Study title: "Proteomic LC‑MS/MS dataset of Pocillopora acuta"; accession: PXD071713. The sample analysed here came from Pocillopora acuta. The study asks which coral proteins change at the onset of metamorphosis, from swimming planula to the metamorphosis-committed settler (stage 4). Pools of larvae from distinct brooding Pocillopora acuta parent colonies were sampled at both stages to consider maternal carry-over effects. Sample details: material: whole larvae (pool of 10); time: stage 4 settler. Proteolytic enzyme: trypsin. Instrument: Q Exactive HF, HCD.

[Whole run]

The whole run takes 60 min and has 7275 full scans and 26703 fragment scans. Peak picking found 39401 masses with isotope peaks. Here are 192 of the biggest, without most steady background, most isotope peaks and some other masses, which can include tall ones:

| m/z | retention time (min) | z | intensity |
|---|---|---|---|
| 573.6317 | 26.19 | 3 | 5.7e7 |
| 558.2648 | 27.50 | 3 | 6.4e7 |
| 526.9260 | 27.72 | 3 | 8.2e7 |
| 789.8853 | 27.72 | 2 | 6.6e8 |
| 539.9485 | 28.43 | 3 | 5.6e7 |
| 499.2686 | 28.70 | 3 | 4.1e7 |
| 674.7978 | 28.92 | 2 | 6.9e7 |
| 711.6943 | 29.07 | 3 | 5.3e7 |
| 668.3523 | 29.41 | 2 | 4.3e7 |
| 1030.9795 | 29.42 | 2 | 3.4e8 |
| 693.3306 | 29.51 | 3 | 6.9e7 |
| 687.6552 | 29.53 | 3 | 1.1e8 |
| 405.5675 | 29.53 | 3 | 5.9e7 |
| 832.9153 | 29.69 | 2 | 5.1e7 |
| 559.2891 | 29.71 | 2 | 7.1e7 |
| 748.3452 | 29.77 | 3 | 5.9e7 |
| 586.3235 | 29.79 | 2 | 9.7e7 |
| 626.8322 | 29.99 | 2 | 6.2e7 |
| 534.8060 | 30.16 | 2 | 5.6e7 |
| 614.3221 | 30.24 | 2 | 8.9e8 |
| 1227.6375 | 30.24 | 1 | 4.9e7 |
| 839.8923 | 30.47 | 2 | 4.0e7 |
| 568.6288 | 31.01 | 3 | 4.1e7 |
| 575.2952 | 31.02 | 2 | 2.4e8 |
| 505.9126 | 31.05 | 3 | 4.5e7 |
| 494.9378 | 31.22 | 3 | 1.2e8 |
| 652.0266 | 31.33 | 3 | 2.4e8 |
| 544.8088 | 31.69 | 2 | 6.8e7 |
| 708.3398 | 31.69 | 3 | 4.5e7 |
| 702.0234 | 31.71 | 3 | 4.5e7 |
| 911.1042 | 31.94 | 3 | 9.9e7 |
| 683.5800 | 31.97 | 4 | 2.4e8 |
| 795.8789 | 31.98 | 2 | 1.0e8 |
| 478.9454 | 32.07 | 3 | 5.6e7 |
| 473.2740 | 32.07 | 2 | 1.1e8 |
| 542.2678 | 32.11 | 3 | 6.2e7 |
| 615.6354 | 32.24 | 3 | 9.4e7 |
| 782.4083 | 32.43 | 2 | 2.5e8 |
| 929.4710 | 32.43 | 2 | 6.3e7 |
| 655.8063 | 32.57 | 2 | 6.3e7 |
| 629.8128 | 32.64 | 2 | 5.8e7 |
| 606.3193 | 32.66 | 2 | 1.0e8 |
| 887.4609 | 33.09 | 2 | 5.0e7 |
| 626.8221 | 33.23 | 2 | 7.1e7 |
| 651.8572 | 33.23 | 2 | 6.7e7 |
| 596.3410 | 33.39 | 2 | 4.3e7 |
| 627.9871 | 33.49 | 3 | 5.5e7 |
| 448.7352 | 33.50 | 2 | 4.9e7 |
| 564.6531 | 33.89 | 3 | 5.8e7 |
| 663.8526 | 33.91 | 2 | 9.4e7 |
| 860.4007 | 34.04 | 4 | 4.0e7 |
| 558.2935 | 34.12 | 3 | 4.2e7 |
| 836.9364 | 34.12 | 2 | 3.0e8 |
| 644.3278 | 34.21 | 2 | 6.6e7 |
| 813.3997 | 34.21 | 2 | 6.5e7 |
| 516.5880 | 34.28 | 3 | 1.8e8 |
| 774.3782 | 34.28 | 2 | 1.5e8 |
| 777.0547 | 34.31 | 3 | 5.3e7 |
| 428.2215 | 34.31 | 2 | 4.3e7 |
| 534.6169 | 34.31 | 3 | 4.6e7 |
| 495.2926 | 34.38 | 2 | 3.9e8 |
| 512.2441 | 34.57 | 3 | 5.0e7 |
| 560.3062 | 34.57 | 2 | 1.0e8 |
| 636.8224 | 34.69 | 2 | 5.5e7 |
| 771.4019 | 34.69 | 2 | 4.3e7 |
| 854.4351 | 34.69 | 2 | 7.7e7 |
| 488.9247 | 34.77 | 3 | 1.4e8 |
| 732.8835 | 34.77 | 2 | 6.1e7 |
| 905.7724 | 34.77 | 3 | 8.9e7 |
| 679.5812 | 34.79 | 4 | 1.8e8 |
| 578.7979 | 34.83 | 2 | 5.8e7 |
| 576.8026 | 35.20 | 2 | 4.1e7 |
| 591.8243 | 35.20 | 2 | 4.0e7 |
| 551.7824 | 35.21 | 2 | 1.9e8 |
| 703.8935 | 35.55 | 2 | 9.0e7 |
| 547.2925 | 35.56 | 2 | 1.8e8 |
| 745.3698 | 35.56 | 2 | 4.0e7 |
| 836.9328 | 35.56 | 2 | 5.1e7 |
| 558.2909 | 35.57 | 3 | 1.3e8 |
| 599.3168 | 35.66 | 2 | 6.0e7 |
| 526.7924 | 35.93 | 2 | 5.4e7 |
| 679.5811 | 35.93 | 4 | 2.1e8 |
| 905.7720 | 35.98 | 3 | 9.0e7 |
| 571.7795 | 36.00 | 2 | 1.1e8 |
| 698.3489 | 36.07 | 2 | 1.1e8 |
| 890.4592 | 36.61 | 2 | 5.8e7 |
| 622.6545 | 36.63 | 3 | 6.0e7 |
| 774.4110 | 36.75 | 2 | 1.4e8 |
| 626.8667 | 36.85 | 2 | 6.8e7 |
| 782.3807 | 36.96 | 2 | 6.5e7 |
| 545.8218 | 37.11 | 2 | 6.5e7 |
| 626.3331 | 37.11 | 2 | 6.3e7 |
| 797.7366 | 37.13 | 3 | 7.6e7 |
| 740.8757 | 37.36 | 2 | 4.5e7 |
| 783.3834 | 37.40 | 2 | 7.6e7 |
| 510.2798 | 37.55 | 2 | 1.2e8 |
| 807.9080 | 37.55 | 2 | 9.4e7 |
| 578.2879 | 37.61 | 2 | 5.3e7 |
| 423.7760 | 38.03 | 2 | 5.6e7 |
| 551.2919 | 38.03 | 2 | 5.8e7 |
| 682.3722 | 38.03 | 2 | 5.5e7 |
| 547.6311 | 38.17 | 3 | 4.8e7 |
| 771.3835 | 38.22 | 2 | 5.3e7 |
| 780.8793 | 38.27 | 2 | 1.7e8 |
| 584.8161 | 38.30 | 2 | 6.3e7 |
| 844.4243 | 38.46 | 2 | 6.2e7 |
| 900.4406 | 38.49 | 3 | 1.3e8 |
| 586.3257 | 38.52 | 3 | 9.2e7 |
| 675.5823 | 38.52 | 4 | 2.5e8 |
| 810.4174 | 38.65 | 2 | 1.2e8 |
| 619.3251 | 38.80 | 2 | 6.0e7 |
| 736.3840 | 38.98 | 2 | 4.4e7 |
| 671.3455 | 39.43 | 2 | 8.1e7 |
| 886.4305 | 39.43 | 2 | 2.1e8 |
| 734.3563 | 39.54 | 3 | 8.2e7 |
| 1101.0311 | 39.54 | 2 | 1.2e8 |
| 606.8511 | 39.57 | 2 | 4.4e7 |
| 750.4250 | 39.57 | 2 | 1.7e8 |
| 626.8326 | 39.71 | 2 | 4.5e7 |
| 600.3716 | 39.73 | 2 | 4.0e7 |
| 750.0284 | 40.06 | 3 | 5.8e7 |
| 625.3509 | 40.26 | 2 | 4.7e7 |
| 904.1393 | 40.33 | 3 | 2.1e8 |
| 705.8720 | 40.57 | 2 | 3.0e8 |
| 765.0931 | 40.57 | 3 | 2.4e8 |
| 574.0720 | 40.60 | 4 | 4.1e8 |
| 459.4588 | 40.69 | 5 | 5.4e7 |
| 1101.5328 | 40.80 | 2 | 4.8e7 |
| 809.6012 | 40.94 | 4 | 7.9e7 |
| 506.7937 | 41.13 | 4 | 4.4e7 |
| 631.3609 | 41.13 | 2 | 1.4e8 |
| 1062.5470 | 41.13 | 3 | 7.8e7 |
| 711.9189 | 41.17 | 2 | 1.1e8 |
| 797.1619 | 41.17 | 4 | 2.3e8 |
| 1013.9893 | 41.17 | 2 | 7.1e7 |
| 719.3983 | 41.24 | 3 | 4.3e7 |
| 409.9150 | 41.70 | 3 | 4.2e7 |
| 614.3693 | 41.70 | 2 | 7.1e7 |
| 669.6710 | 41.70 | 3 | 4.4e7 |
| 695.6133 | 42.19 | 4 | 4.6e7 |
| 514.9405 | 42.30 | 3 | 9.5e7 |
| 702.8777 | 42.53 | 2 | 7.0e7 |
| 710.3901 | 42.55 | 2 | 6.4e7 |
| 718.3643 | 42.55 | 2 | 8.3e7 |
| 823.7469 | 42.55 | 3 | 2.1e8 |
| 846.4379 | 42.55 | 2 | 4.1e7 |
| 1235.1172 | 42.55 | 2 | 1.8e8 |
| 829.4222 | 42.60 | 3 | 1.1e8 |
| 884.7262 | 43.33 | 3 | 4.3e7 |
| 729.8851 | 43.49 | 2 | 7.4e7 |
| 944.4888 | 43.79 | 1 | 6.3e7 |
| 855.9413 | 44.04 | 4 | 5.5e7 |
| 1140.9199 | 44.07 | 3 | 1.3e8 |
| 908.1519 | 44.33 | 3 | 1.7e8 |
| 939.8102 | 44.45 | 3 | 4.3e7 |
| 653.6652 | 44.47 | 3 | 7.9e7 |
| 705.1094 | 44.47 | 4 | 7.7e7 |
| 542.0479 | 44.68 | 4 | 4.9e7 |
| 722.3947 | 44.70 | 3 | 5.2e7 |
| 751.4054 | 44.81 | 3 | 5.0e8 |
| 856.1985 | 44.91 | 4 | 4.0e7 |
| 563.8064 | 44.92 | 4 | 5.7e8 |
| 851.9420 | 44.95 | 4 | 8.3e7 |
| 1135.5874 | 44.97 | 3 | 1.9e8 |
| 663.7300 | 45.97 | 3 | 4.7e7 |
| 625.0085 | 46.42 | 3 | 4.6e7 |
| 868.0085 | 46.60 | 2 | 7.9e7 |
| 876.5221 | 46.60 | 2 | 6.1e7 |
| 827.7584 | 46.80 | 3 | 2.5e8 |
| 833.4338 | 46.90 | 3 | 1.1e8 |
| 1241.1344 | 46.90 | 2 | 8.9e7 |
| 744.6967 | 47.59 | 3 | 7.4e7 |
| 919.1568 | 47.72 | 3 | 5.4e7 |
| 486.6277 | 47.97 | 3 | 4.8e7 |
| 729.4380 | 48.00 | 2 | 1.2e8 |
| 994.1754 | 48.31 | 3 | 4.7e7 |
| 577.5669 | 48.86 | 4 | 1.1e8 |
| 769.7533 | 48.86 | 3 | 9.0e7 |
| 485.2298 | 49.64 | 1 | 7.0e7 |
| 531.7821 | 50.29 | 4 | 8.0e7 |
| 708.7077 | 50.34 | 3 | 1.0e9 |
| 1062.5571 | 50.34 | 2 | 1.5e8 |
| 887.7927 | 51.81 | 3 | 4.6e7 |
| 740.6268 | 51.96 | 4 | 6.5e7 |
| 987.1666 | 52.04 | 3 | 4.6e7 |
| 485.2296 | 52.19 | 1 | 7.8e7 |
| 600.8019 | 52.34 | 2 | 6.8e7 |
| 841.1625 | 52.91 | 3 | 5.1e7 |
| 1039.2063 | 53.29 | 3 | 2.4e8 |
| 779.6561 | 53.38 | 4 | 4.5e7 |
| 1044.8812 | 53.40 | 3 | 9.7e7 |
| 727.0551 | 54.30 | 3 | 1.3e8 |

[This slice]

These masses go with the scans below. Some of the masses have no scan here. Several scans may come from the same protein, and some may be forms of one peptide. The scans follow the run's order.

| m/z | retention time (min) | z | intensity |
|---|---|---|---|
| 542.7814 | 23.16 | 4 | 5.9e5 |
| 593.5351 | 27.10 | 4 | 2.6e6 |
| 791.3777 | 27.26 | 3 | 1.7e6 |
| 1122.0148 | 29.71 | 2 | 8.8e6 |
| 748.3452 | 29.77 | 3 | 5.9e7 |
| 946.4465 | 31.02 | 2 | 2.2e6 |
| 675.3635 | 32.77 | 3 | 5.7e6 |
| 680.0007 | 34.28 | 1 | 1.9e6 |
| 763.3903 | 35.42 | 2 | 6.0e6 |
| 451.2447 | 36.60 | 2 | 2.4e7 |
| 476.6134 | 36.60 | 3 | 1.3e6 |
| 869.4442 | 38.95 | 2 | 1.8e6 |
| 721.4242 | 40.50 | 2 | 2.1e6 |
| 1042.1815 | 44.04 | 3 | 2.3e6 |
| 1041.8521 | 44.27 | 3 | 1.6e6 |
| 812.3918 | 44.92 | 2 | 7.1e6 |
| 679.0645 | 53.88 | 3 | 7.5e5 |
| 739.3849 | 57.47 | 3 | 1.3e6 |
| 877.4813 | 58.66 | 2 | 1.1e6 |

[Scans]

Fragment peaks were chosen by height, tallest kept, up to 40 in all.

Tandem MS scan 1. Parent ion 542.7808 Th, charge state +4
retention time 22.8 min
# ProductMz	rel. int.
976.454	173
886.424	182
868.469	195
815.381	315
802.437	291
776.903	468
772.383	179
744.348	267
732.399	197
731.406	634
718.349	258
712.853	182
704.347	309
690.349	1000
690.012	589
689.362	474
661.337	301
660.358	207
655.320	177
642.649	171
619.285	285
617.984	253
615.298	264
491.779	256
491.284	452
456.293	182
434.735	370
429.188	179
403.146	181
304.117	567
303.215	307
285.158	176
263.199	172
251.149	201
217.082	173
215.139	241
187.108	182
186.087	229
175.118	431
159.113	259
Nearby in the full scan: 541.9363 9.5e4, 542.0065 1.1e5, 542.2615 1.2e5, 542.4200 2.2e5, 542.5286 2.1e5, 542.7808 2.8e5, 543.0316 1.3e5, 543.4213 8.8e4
Leading candidate: no peptide assigned

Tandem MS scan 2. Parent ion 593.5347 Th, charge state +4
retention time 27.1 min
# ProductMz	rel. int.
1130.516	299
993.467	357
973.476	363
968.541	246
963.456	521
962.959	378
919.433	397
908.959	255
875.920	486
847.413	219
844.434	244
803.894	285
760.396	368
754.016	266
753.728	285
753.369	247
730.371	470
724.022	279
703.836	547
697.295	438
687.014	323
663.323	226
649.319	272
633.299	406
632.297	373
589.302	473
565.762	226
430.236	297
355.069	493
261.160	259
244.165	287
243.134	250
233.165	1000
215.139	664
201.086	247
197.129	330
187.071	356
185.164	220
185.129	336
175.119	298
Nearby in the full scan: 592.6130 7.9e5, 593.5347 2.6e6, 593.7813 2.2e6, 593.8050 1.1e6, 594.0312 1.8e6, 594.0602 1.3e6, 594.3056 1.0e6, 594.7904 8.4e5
Leading candidate: FLGESSGSTVYLHC[Carbamidomethyl]AVEAC[Carbamidomethyl]RK
Confidence: 99%
Protein: ZP domain-containing protein (PMEA_00025051, A0AAU9XLA2, Pocillopora meandrina)
Annotated peaks: 233.165 a(2); 261.160 b(2); 565.762 y(9)(2+); 663.323 y(5); 703.836 y(11)(2+); 753.369 y(12)(2+); 803.894 y(13)(2+); 847.413 y(14)(2+); 875.920 y(15)(2+); 962.959 y(17)(2+); 963.456 y(17)(2+)+i; 993.467 y(8); 1130.516 y(9)

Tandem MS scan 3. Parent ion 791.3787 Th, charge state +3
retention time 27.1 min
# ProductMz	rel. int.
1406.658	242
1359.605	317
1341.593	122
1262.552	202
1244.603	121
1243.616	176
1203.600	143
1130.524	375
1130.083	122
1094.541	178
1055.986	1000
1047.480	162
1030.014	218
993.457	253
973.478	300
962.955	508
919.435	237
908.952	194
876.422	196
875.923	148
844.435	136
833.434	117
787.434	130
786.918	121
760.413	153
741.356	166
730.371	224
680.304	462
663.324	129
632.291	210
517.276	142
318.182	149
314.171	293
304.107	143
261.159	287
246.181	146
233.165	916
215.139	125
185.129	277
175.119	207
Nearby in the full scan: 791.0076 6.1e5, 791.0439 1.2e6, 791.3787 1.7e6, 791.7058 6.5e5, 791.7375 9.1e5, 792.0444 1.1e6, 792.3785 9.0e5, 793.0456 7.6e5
Leading candidate: FLGESSGSTVYLHC[Carbamidomethyl]AVEAC[Carbamidomethyl]RK selected as M+1
Confidence: 99%
Protein: ZP domain-containing protein (PMEA_00025051, A0AAU9XLA2, Pocillopora meandrina)
Annotated peaks: 233.165 a(2); 261.159 b(2); 318.182 b(3); 663.324 y(5); 833.434 y(7); 875.923 y(15)(2+); 876.422 y(15)(2+)+i; 919.435 b(17)(2+); 962.955 y(17)(2+); 993.457 y(8); 1047.480 y(19)-NH3(2+); 1055.986 y(19)(2+); 1130.524 y(9); 1243.616 y(10); 1406.658 y(11)

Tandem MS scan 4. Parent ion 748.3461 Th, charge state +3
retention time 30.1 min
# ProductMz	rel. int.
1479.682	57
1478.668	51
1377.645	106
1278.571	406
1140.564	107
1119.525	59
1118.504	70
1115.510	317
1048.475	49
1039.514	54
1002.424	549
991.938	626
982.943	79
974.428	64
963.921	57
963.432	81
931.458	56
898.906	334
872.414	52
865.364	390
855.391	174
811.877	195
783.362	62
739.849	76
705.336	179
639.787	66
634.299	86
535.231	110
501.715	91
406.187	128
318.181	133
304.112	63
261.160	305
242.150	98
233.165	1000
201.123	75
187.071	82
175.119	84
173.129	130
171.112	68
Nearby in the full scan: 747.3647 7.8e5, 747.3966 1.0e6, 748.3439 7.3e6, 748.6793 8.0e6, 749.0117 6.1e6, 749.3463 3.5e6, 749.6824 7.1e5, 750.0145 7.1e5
Relative to scan 2, this peptide measures about 128.09 Da lighter. The peaks in common include scan 2's b(2). Shifted by that mass, divided by the ion's charge: that scan's y(5) to 535.231 (y(4) here), y(8) to 865.364 (y(7) here), y(9) to 1002.424 (y(8) here), y(9)(2+) to 501.715 (y(8)(2+) here), y(11)(2+) to 639.787 (y(10)(2+) here).
Leading candidate: FLGESSGSTVYLHC[Carbamidomethyl]AVEAC[Carbamidomethyl]R
Confidence: 99%
Protein: ZP domain-containing protein (PMEA_00025051, A0AAU9XLA2, Pocillopora meandrina)
Annotated peaks: 171.112 int(LG); 173.129 int(TV-CO); 175.119 y(1); 187.071 int(GE); 201.123 int(TV); 233.165 a(2); 261.160 b(2); 304.112 int(ESS); 318.181 b(3); 406.187 y(3); 501.715 y(8)(2+); 535.231 y(4); 634.299 y(5); 639.787 y(10)(2+); 705.336 y(6); 739.849 y(12)(2+); 783.362 y(13)(2+); 811.877 y(14)(2+); 855.391 y(15)(2+); 865.364 y(7); 898.906 y(16)(2+); 963.432 y(17)(2+); 982.943 y(18)-H2O(2+); 991.938 y(18)(2+); 1002.424 y(8); 1048.475 y(19)(2+); 1115.510 y(9); 1278.571 y(10); 1377.645 y(11)

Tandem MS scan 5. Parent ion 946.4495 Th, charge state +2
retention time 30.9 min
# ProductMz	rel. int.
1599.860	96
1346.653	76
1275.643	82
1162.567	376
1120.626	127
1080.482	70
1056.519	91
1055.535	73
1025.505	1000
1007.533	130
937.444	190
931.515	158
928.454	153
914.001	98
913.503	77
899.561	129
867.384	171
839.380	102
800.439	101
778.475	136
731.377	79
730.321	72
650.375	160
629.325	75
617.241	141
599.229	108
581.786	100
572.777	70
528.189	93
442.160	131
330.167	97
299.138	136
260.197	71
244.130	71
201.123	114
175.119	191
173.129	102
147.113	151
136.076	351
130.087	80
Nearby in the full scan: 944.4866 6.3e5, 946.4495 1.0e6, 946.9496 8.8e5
Leading candidate: ETEADAIHPGYGFLSER
Confidence: 90%
Protein: Pyruvate carboxylase (pdam_00006528, A0A3M6THW2, Pocillopora damicornis)
Annotated peaks: 136.076 imm(Y); 175.119 y(1); 528.189 b(5)-H2O; 572.777 y(10)-H2O(2+); 581.786 y(10)(2+); 599.229 b(6)-H2O; 617.241 b(6); 629.325 y(11)-H2O(2+); 730.321 b(7); 867.384 b(8); 928.454 y(8); 937.444 precursor-H2O(2+); 1025.505 y(9); 1162.567 y(10); 1275.643 y(11)
Another precursor seems to contribute: TVELDTLLNDKPIQHR, charge 2, m/z 946.52; its peaks: 201.123 b(2); 330.167 b(3); 650.375 y(5); 1007.533 y(8); 1120.626 y(9)

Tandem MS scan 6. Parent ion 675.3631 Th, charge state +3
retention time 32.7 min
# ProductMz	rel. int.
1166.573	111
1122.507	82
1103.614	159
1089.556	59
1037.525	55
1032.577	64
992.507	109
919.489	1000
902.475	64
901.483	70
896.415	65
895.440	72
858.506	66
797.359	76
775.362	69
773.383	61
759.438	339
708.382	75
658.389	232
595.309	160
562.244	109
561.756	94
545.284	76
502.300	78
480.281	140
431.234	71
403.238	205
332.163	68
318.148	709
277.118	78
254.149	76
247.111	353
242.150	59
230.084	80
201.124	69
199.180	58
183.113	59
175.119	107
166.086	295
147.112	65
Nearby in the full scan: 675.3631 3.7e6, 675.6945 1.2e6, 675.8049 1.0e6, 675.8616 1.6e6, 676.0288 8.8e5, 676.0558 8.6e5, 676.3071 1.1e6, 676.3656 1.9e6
Leading candidate: LQVEHTVTEEVTGVDLVR
Confidence: 90%
Protein: Pyruvate carboxylase (pdam_00006528, A0A3M6THW2, Pocillopora damicornis)
Annotated peaks: 175.119 y(1); 242.150 b(2); 502.300 y(4); 658.389 y(6); 759.438 y(7); 858.506 y(8); 1037.525 b(9); 1166.573 b(10)

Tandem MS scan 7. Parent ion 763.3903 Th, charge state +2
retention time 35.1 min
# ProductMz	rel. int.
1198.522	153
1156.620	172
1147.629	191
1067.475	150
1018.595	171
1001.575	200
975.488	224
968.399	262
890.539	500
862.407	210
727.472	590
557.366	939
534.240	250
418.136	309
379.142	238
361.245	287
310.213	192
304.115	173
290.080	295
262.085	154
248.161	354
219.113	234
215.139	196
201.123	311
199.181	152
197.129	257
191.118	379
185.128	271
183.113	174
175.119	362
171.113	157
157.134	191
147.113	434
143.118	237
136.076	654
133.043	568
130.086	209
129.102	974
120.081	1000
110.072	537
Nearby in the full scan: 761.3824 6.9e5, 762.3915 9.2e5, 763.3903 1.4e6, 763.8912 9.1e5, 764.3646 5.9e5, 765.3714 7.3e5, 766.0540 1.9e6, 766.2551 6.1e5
Leading candidate: AFC[Carbamidomethyl]EQYGLPVITK
Confidence: 99%
Protein: Pyruvate carboxylase (pdam_00006528, A0A3M6THW2, Pocillopora damicornis)
Annotated peaks: 120.081 imm(F); 129.102 y(1)-H2O; 130.086 y(1)-NH3; 133.043 imm(C(cam)); 136.076 imm(Y); 143.118 int(GL-CO); 147.113 y(1); 171.113 int(GL); 191.118 a(2); 197.129 int(PV); 215.139 int(IT); 219.113 b(2); 248.161 y(2); 262.085 int(C[Carbamidomethyl]E-CO); 290.080 int(C[Carbamidomethyl]E); 310.213 int(LPV); 361.245 y(3); 379.142 b(3); 418.136 int(C[Carbamidomethyl]EQ); 557.366 y(5); 727.472 y(7); 890.539 y(8); 1001.575 y(9)-NH3; 1018.595 y(9); 1147.629 y(10)

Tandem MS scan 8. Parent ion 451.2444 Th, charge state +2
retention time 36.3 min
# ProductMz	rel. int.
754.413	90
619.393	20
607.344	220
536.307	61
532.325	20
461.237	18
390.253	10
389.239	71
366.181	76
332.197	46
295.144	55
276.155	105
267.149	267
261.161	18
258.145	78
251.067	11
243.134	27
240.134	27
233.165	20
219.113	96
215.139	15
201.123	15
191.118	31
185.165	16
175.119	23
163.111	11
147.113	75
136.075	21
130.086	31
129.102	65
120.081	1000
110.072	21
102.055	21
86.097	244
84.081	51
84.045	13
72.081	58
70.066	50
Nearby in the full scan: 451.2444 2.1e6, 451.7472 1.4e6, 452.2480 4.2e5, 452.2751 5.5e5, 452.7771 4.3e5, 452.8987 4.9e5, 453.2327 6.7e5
Leading candidate: FFAFIEK
Confidence: 99%
Protein: ZP domain-containing protein (PMEA_00025051, A0AAU9XLA2, Pocillopora meandrina)
Annotated peaks: 84.045 imm(E-H2O); 84.081 imm(K-NH3); 86.097 imm(L/I); 102.055 imm(E); 120.081 imm(F); 129.102 y(1)-H2O; 130.086 y(1)-NH3; 147.113 y(1); 191.118 int(FA-CO); 215.139 int(IE-CO); 219.113 int(FA); 233.165 int(FI-CO); 243.134 int(IE); 258.145 y(2)-H2O; 261.161 int(FI); 267.149 a(2); 276.155 y(2); 295.144 b(2); 332.197 int(AFI); 366.181 b(3); 389.239 y(3); 461.237 int(AFIE); 536.307 y(4); 607.344 y(5); 754.413 y(6)

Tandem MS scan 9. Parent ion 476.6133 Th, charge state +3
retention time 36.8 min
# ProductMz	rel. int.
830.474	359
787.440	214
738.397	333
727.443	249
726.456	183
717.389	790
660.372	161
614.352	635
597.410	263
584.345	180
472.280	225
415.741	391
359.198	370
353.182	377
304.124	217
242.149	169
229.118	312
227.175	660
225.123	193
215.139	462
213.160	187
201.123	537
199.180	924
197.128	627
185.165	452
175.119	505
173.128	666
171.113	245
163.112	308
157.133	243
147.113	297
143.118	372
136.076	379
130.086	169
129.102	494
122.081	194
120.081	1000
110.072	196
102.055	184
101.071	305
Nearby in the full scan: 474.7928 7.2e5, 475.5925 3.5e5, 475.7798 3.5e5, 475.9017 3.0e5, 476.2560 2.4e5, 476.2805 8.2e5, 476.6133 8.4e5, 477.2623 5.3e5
Leading candidate: ELQLLIGELKDR selected as M+1
Confidence: 90%
Protein: Coiled-coil domain-containing protein 62 (pdam_00009612, A0A3M6U045, Pocillopora damicornis)
Annotated peaks: 101.071 imm(Q); 102.055 a(1); 175.119 y(1); 215.139 a(2); 225.123 b(2)-H2O; 353.182 b(3)-H2O; 359.198 y(6)(2+); 415.741 y(7)(2+); 472.280 y(8)(2+); 584.345 y(10)-NH3(2+); 660.372 y(5); 717.389 y(6); 830.474 y(7)

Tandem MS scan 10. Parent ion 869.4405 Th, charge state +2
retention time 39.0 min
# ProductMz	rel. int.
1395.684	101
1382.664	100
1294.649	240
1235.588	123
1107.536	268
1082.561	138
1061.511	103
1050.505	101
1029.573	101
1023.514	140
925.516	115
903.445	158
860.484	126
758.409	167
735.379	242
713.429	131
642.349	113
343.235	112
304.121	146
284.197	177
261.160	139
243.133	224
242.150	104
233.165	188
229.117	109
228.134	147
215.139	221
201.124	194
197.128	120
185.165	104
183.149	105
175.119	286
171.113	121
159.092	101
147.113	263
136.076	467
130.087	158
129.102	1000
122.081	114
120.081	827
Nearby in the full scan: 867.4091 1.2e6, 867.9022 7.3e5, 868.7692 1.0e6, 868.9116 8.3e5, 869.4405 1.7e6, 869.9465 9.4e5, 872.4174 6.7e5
Leading candidate: ELLFQGFSSSPSDPVK
Confidence: 99%
Protein: Dystroglycan-type cadherin-like domain-containing protein (pdam_00007956, A0A3M6UF04, Pocillopora damicornis)
Annotated peaks: 120.081 imm(F); 129.102 y(1)-H2O; 130.087 y(1)-NH3; 147.113 y(1); 215.139 a(2); 243.133 b(2); 343.235 y(3); 642.349 y(6); 903.445 y(9); 1050.505 y(10); 1107.536 y(11); 1235.588 y(12); 1382.664 y(13)

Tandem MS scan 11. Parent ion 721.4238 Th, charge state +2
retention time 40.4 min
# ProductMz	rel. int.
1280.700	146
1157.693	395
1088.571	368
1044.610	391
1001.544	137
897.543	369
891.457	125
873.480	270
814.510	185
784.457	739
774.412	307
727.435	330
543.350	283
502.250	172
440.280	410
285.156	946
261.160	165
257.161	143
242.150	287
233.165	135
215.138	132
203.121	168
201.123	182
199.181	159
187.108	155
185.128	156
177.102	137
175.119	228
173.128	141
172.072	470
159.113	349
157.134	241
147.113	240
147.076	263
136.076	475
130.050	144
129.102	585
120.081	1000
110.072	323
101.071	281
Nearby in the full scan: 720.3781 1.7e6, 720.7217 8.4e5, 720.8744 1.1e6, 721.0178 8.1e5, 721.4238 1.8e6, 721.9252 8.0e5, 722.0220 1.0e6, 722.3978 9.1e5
Leading candidate: NGIIFIGPSPSIVK
Confidence: 99%
Protein: Pyruvate carboxylase (pdam_00006528, A0A3M6THW2, Pocillopora damicornis)
Annotated peaks: 120.081 imm(F); 129.102 y(1)-H2O; 147.113 y(1); 172.072 b(2); 173.128 int(SI-CO); 201.123 int(SI); 233.165 int(IF-CO); 257.161 a(3); 261.160 int(IF); 285.156 b(3); 543.350 y(5); 727.435 y(7); 784.457 y(8); 897.543 y(9); 1044.610 y(10); 1157.693 y(11)

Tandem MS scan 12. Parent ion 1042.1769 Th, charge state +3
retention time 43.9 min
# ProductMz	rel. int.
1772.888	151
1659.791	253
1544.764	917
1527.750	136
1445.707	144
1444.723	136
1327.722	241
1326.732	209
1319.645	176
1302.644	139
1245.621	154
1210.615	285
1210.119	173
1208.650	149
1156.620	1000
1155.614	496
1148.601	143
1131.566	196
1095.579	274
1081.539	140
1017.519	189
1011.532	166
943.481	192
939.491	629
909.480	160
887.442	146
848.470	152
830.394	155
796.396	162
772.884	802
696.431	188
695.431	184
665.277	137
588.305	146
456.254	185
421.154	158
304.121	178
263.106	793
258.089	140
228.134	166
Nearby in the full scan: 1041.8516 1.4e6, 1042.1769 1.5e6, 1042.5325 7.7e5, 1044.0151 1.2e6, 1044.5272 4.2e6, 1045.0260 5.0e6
Leading candidate: AVGYQ[Deamidated]NAGTVEFLLDPQGNHYFIEVNAR selected as M+1
Confidence: 40%
Other possibilities: AVGYQNAGTVEFLLDPQGNHYFIEVNAR selected as M+2 - 35%; AVGYQN[Deamidated]AGTVEFLLDPQGNHYFIEVNAR selected as M+1 - 15%
Protein: Pyruvate carboxylase (pdam_00006528, A0A3M6THW2, Pocillopora damicornis)
Annotated peaks, assuming the first: 228.134 b(3); 588.305 y(5); 772.884 y(13)(2+); 830.394 y(14)(2+); 848.470 y(7); 943.481 y(16)(2+); 1011.532 y(8); 1081.539 y(18)(2+); 1131.566 y(9)-NH3; 1148.601 y(9); 1210.119 y(21)(2+); 1210.615 y(21)(2+)+i; 1245.621 y(22)(2+); 1302.644 y(23)(2+); 1319.645 y(11); 1527.750 y(13)-NH3; 1544.764 y(13); 1659.791 y(14); 1772.888 y(15)

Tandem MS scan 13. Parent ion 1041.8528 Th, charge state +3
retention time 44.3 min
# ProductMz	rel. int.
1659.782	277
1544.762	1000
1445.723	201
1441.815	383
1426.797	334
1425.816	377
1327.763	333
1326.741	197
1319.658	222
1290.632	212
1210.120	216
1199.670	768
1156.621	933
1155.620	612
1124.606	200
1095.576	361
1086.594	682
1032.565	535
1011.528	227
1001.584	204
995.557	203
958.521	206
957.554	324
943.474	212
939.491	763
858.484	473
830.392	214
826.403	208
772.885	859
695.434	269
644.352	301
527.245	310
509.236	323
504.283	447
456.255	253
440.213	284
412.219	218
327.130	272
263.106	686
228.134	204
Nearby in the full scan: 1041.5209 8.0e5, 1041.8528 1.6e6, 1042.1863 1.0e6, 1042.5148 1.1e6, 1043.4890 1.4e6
Leading candidate: AVGYQNAGTVEFLLDPQGNHYFIEVNAR selected as M+1
Confidence: 85%
Protein: Pyruvate carboxylase (pdam_00006528, A0A3M6THW2, Pocillopora damicornis)
Annotated peaks: 228.134 b(3); 772.885 y(13)(2+); 830.392 y(14)(2+); 943.474 y(16)(2+); 1011.528 y(8); 1210.120 y(21)(2+); 1319.658 y(11); 1445.723 b(14)-H2O; 1544.762 y(13); 1659.782 y(14)

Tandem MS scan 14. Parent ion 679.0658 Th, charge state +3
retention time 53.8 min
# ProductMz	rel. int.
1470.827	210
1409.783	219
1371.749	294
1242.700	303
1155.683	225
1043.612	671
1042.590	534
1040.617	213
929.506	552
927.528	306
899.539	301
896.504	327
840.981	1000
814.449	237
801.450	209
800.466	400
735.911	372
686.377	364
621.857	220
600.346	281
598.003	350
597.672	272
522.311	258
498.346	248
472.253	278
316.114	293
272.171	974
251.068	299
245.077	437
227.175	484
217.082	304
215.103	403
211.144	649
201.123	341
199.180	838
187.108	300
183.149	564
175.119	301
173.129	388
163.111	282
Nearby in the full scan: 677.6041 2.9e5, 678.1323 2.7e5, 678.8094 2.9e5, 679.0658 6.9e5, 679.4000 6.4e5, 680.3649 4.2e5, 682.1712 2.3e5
Leading candidate: LLQPLVESLLESLKAEPR
Confidence: 99%
Protein: Importin N-terminal domain-containing protein (pdam_00016618, A0A3M6T8G2, Pocillopora damicornis)
Annotated peaks: 173.129 int(SL-CO); 175.119 y(1); 183.149 int(PL-CO); 199.180 a(2); 201.123 int(SL); 211.144 int(PL); 217.082 int(ES); 227.175 b(2); 272.171 y(2); 472.253 y(4); 600.346 y(5); 621.857 y(11)(2+); 686.377 y(12)(2+); 735.911 y(13)(2+); 800.466 y(7); 840.981 y(15)(2+); 896.504 y(16)-NH3(2+); 929.506 y(8); 1042.590 y(9); 1155.683 y(10); 1242.700 y(11); 1371.749 y(12); 1470.827 y(13)

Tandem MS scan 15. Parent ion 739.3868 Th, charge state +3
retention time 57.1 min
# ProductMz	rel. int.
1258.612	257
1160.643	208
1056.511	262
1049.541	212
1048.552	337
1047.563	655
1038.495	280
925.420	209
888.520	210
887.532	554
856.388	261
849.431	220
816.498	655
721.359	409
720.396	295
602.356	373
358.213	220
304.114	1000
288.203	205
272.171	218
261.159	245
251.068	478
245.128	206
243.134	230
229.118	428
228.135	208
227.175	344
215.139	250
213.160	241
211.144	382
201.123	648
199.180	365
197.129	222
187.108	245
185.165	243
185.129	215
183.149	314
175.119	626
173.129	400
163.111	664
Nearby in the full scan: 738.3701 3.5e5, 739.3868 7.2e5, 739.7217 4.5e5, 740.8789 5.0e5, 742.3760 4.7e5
Leading candidate: AQYHDLQSLLC[Carbamidomethyl]ATLQSVLR
Confidence: 90%
Protein: Importin N-terminal domain-containing protein (pdam_00016618, A0A3M6T8G2, Pocillopora damicornis)
Annotated peaks: 175.119 y(1); 288.203 y(2); 602.356 y(5); 816.498 y(7); 856.388 b(7); 887.532 y(8); 925.420 b(8)-H2O; 1038.495 b(9)-H2O; 1047.563 y(9); 1056.511 b(9); 1160.643 y(10)

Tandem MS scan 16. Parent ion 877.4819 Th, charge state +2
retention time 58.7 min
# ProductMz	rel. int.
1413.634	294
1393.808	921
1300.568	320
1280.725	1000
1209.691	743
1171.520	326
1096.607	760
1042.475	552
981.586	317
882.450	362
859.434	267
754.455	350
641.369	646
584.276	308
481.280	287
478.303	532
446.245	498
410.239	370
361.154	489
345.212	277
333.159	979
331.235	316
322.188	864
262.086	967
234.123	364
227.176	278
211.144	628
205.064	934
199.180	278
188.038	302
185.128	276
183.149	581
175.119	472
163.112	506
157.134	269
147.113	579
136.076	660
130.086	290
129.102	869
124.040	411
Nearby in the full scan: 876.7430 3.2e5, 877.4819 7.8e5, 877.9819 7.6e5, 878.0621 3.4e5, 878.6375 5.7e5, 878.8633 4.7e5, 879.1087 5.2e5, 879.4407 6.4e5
Leading candidate: GM[Oxidation]GVLALDNLLYFALK
Confidence: 99%
Protein: ELMO domain-containing protein (pdam_00005067, A0A3M6T6U1, Pocillopora damicornis)
Annotated peaks: 129.102 y(1)-H2O; 130.086 y(1)-NH3; 136.076 imm(Y); 147.113 y(1); 157.134 int(LA-CO); 185.128 int(LA); 199.180 int(LL-CO); 205.064 b(2); 227.176 int(LL); 262.086 b(3); 331.235 y(3); 333.159 a(4); 361.154 b(4); 410.239 b(5)-CH4SO; 478.303 y(4); 481.280 b(6)-CH4SO; 641.369 y(5); 754.455 y(6); 981.586 y(8); 1096.607 y(9); 1209.691 y(10); 1280.725 y(11); 1393.808 y(12)

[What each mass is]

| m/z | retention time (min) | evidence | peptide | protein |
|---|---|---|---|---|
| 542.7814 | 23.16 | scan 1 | not assigned | - |
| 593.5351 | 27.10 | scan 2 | FLGESSGSTVYLHC[Carbamidomethyl]AVEAC[Carbamidomethyl]RK | ZP domain-containing protein (A0AAU9XLA2) |
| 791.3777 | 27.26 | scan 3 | FLGESSGSTVYLHC[Carbamidomethyl]AVEAC[Carbamidomethyl]RK selected as M+1 | ZP domain-containing protein (A0AAU9XLA2) |
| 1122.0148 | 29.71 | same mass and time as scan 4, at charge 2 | FLGESSGSTVYLHC[Carbamidomethyl]AVEAC[Carbamidomethyl]R | ZP domain-containing protein (A0AAU9XLA2) |
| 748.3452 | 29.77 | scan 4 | FLGESSGSTVYLHC[Carbamidomethyl]AVEAC[Carbamidomethyl]R | ZP domain-containing protein (A0AAU9XLA2) |
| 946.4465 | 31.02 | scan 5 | ETEADAIHPGYGFLSER | Pyruvate carboxylase (A0A3M6THW2) |
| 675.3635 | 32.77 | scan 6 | LQVEHTVTEEVTGVDLVR | Pyruvate carboxylase (A0A3M6THW2) |
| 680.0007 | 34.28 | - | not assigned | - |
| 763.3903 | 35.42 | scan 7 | AFC[Carbamidomethyl]EQYGLPVITK | Pyruvate carboxylase (A0A3M6THW2) |
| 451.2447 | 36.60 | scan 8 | FFAFIEK | ZP domain-containing protein (A0AAU9XLA2) |
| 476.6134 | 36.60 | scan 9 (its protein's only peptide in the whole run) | ELQLLIGELKDR selected as M+1 | Coiled-coil domain-containing protein 62 (A0A3M6U045) (rests on one peptide) |
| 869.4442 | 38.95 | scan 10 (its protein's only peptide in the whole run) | ELLFQGFSSSPSDPVK | Dystroglycan-type cadherin-like domain-containing protein (A0A3M6UF04) (rests on one peptide) |
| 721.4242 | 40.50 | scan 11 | NGIIFIGPSPSIVK | Pyruvate carboxylase (A0A3M6THW2) |
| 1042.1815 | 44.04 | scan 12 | AVGYQ[Deamidated]NAGTVEFLLDPQGNHYFIEVNAR selected as M+1 (uncertain) | Pyruvate carboxylase (A0A3M6THW2) |
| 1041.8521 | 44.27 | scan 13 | AVGYQNAGTVEFLLDPQGNHYFIEVNAR selected as M+1 | Pyruvate carboxylase (A0A3M6THW2) |
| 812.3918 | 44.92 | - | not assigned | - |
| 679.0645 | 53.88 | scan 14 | LLQPLVESLLESLKAEPR | Importin N-terminal domain-containing protein (A0A3M6T8G2) |
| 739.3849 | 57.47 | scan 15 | AQYHDLQSLLC[Carbamidomethyl]ATLQSVLR | Importin N-terminal domain-containing protein (A0A3M6T8G2) |
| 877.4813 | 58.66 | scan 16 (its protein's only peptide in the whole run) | GM[Oxidation]GVLALDNLLYFALK | ELMO domain-containing protein (A0A3M6T6U1) (rests on one peptide) |

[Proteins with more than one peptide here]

- Scans 2, 3, 4 and 8: 3 peptides of ZP domain-containing protein (PMEA_00025051, A0AAU9XLA2, Pocillopora meandrina). These scans cover residues 220-226 and 253-273 of its 379 residues.
- Scans 5, 6, 7, 11, 12 and 13: 5 peptides of Pyruvate carboxylase (pdam_00006528, A0A3M6THW2, Pocillopora damicornis). These scans cover residues 120-136, 146-159, 194-206 and 313-358 of its 1173 residues.
- Scans 14 and 15: 2 peptides of Importin N-terminal domain-containing protein (pdam_00016618, A0A3M6T8G2, Pocillopora damicornis). These scans cover residues 448-465 and 572-590 of its 879 residues.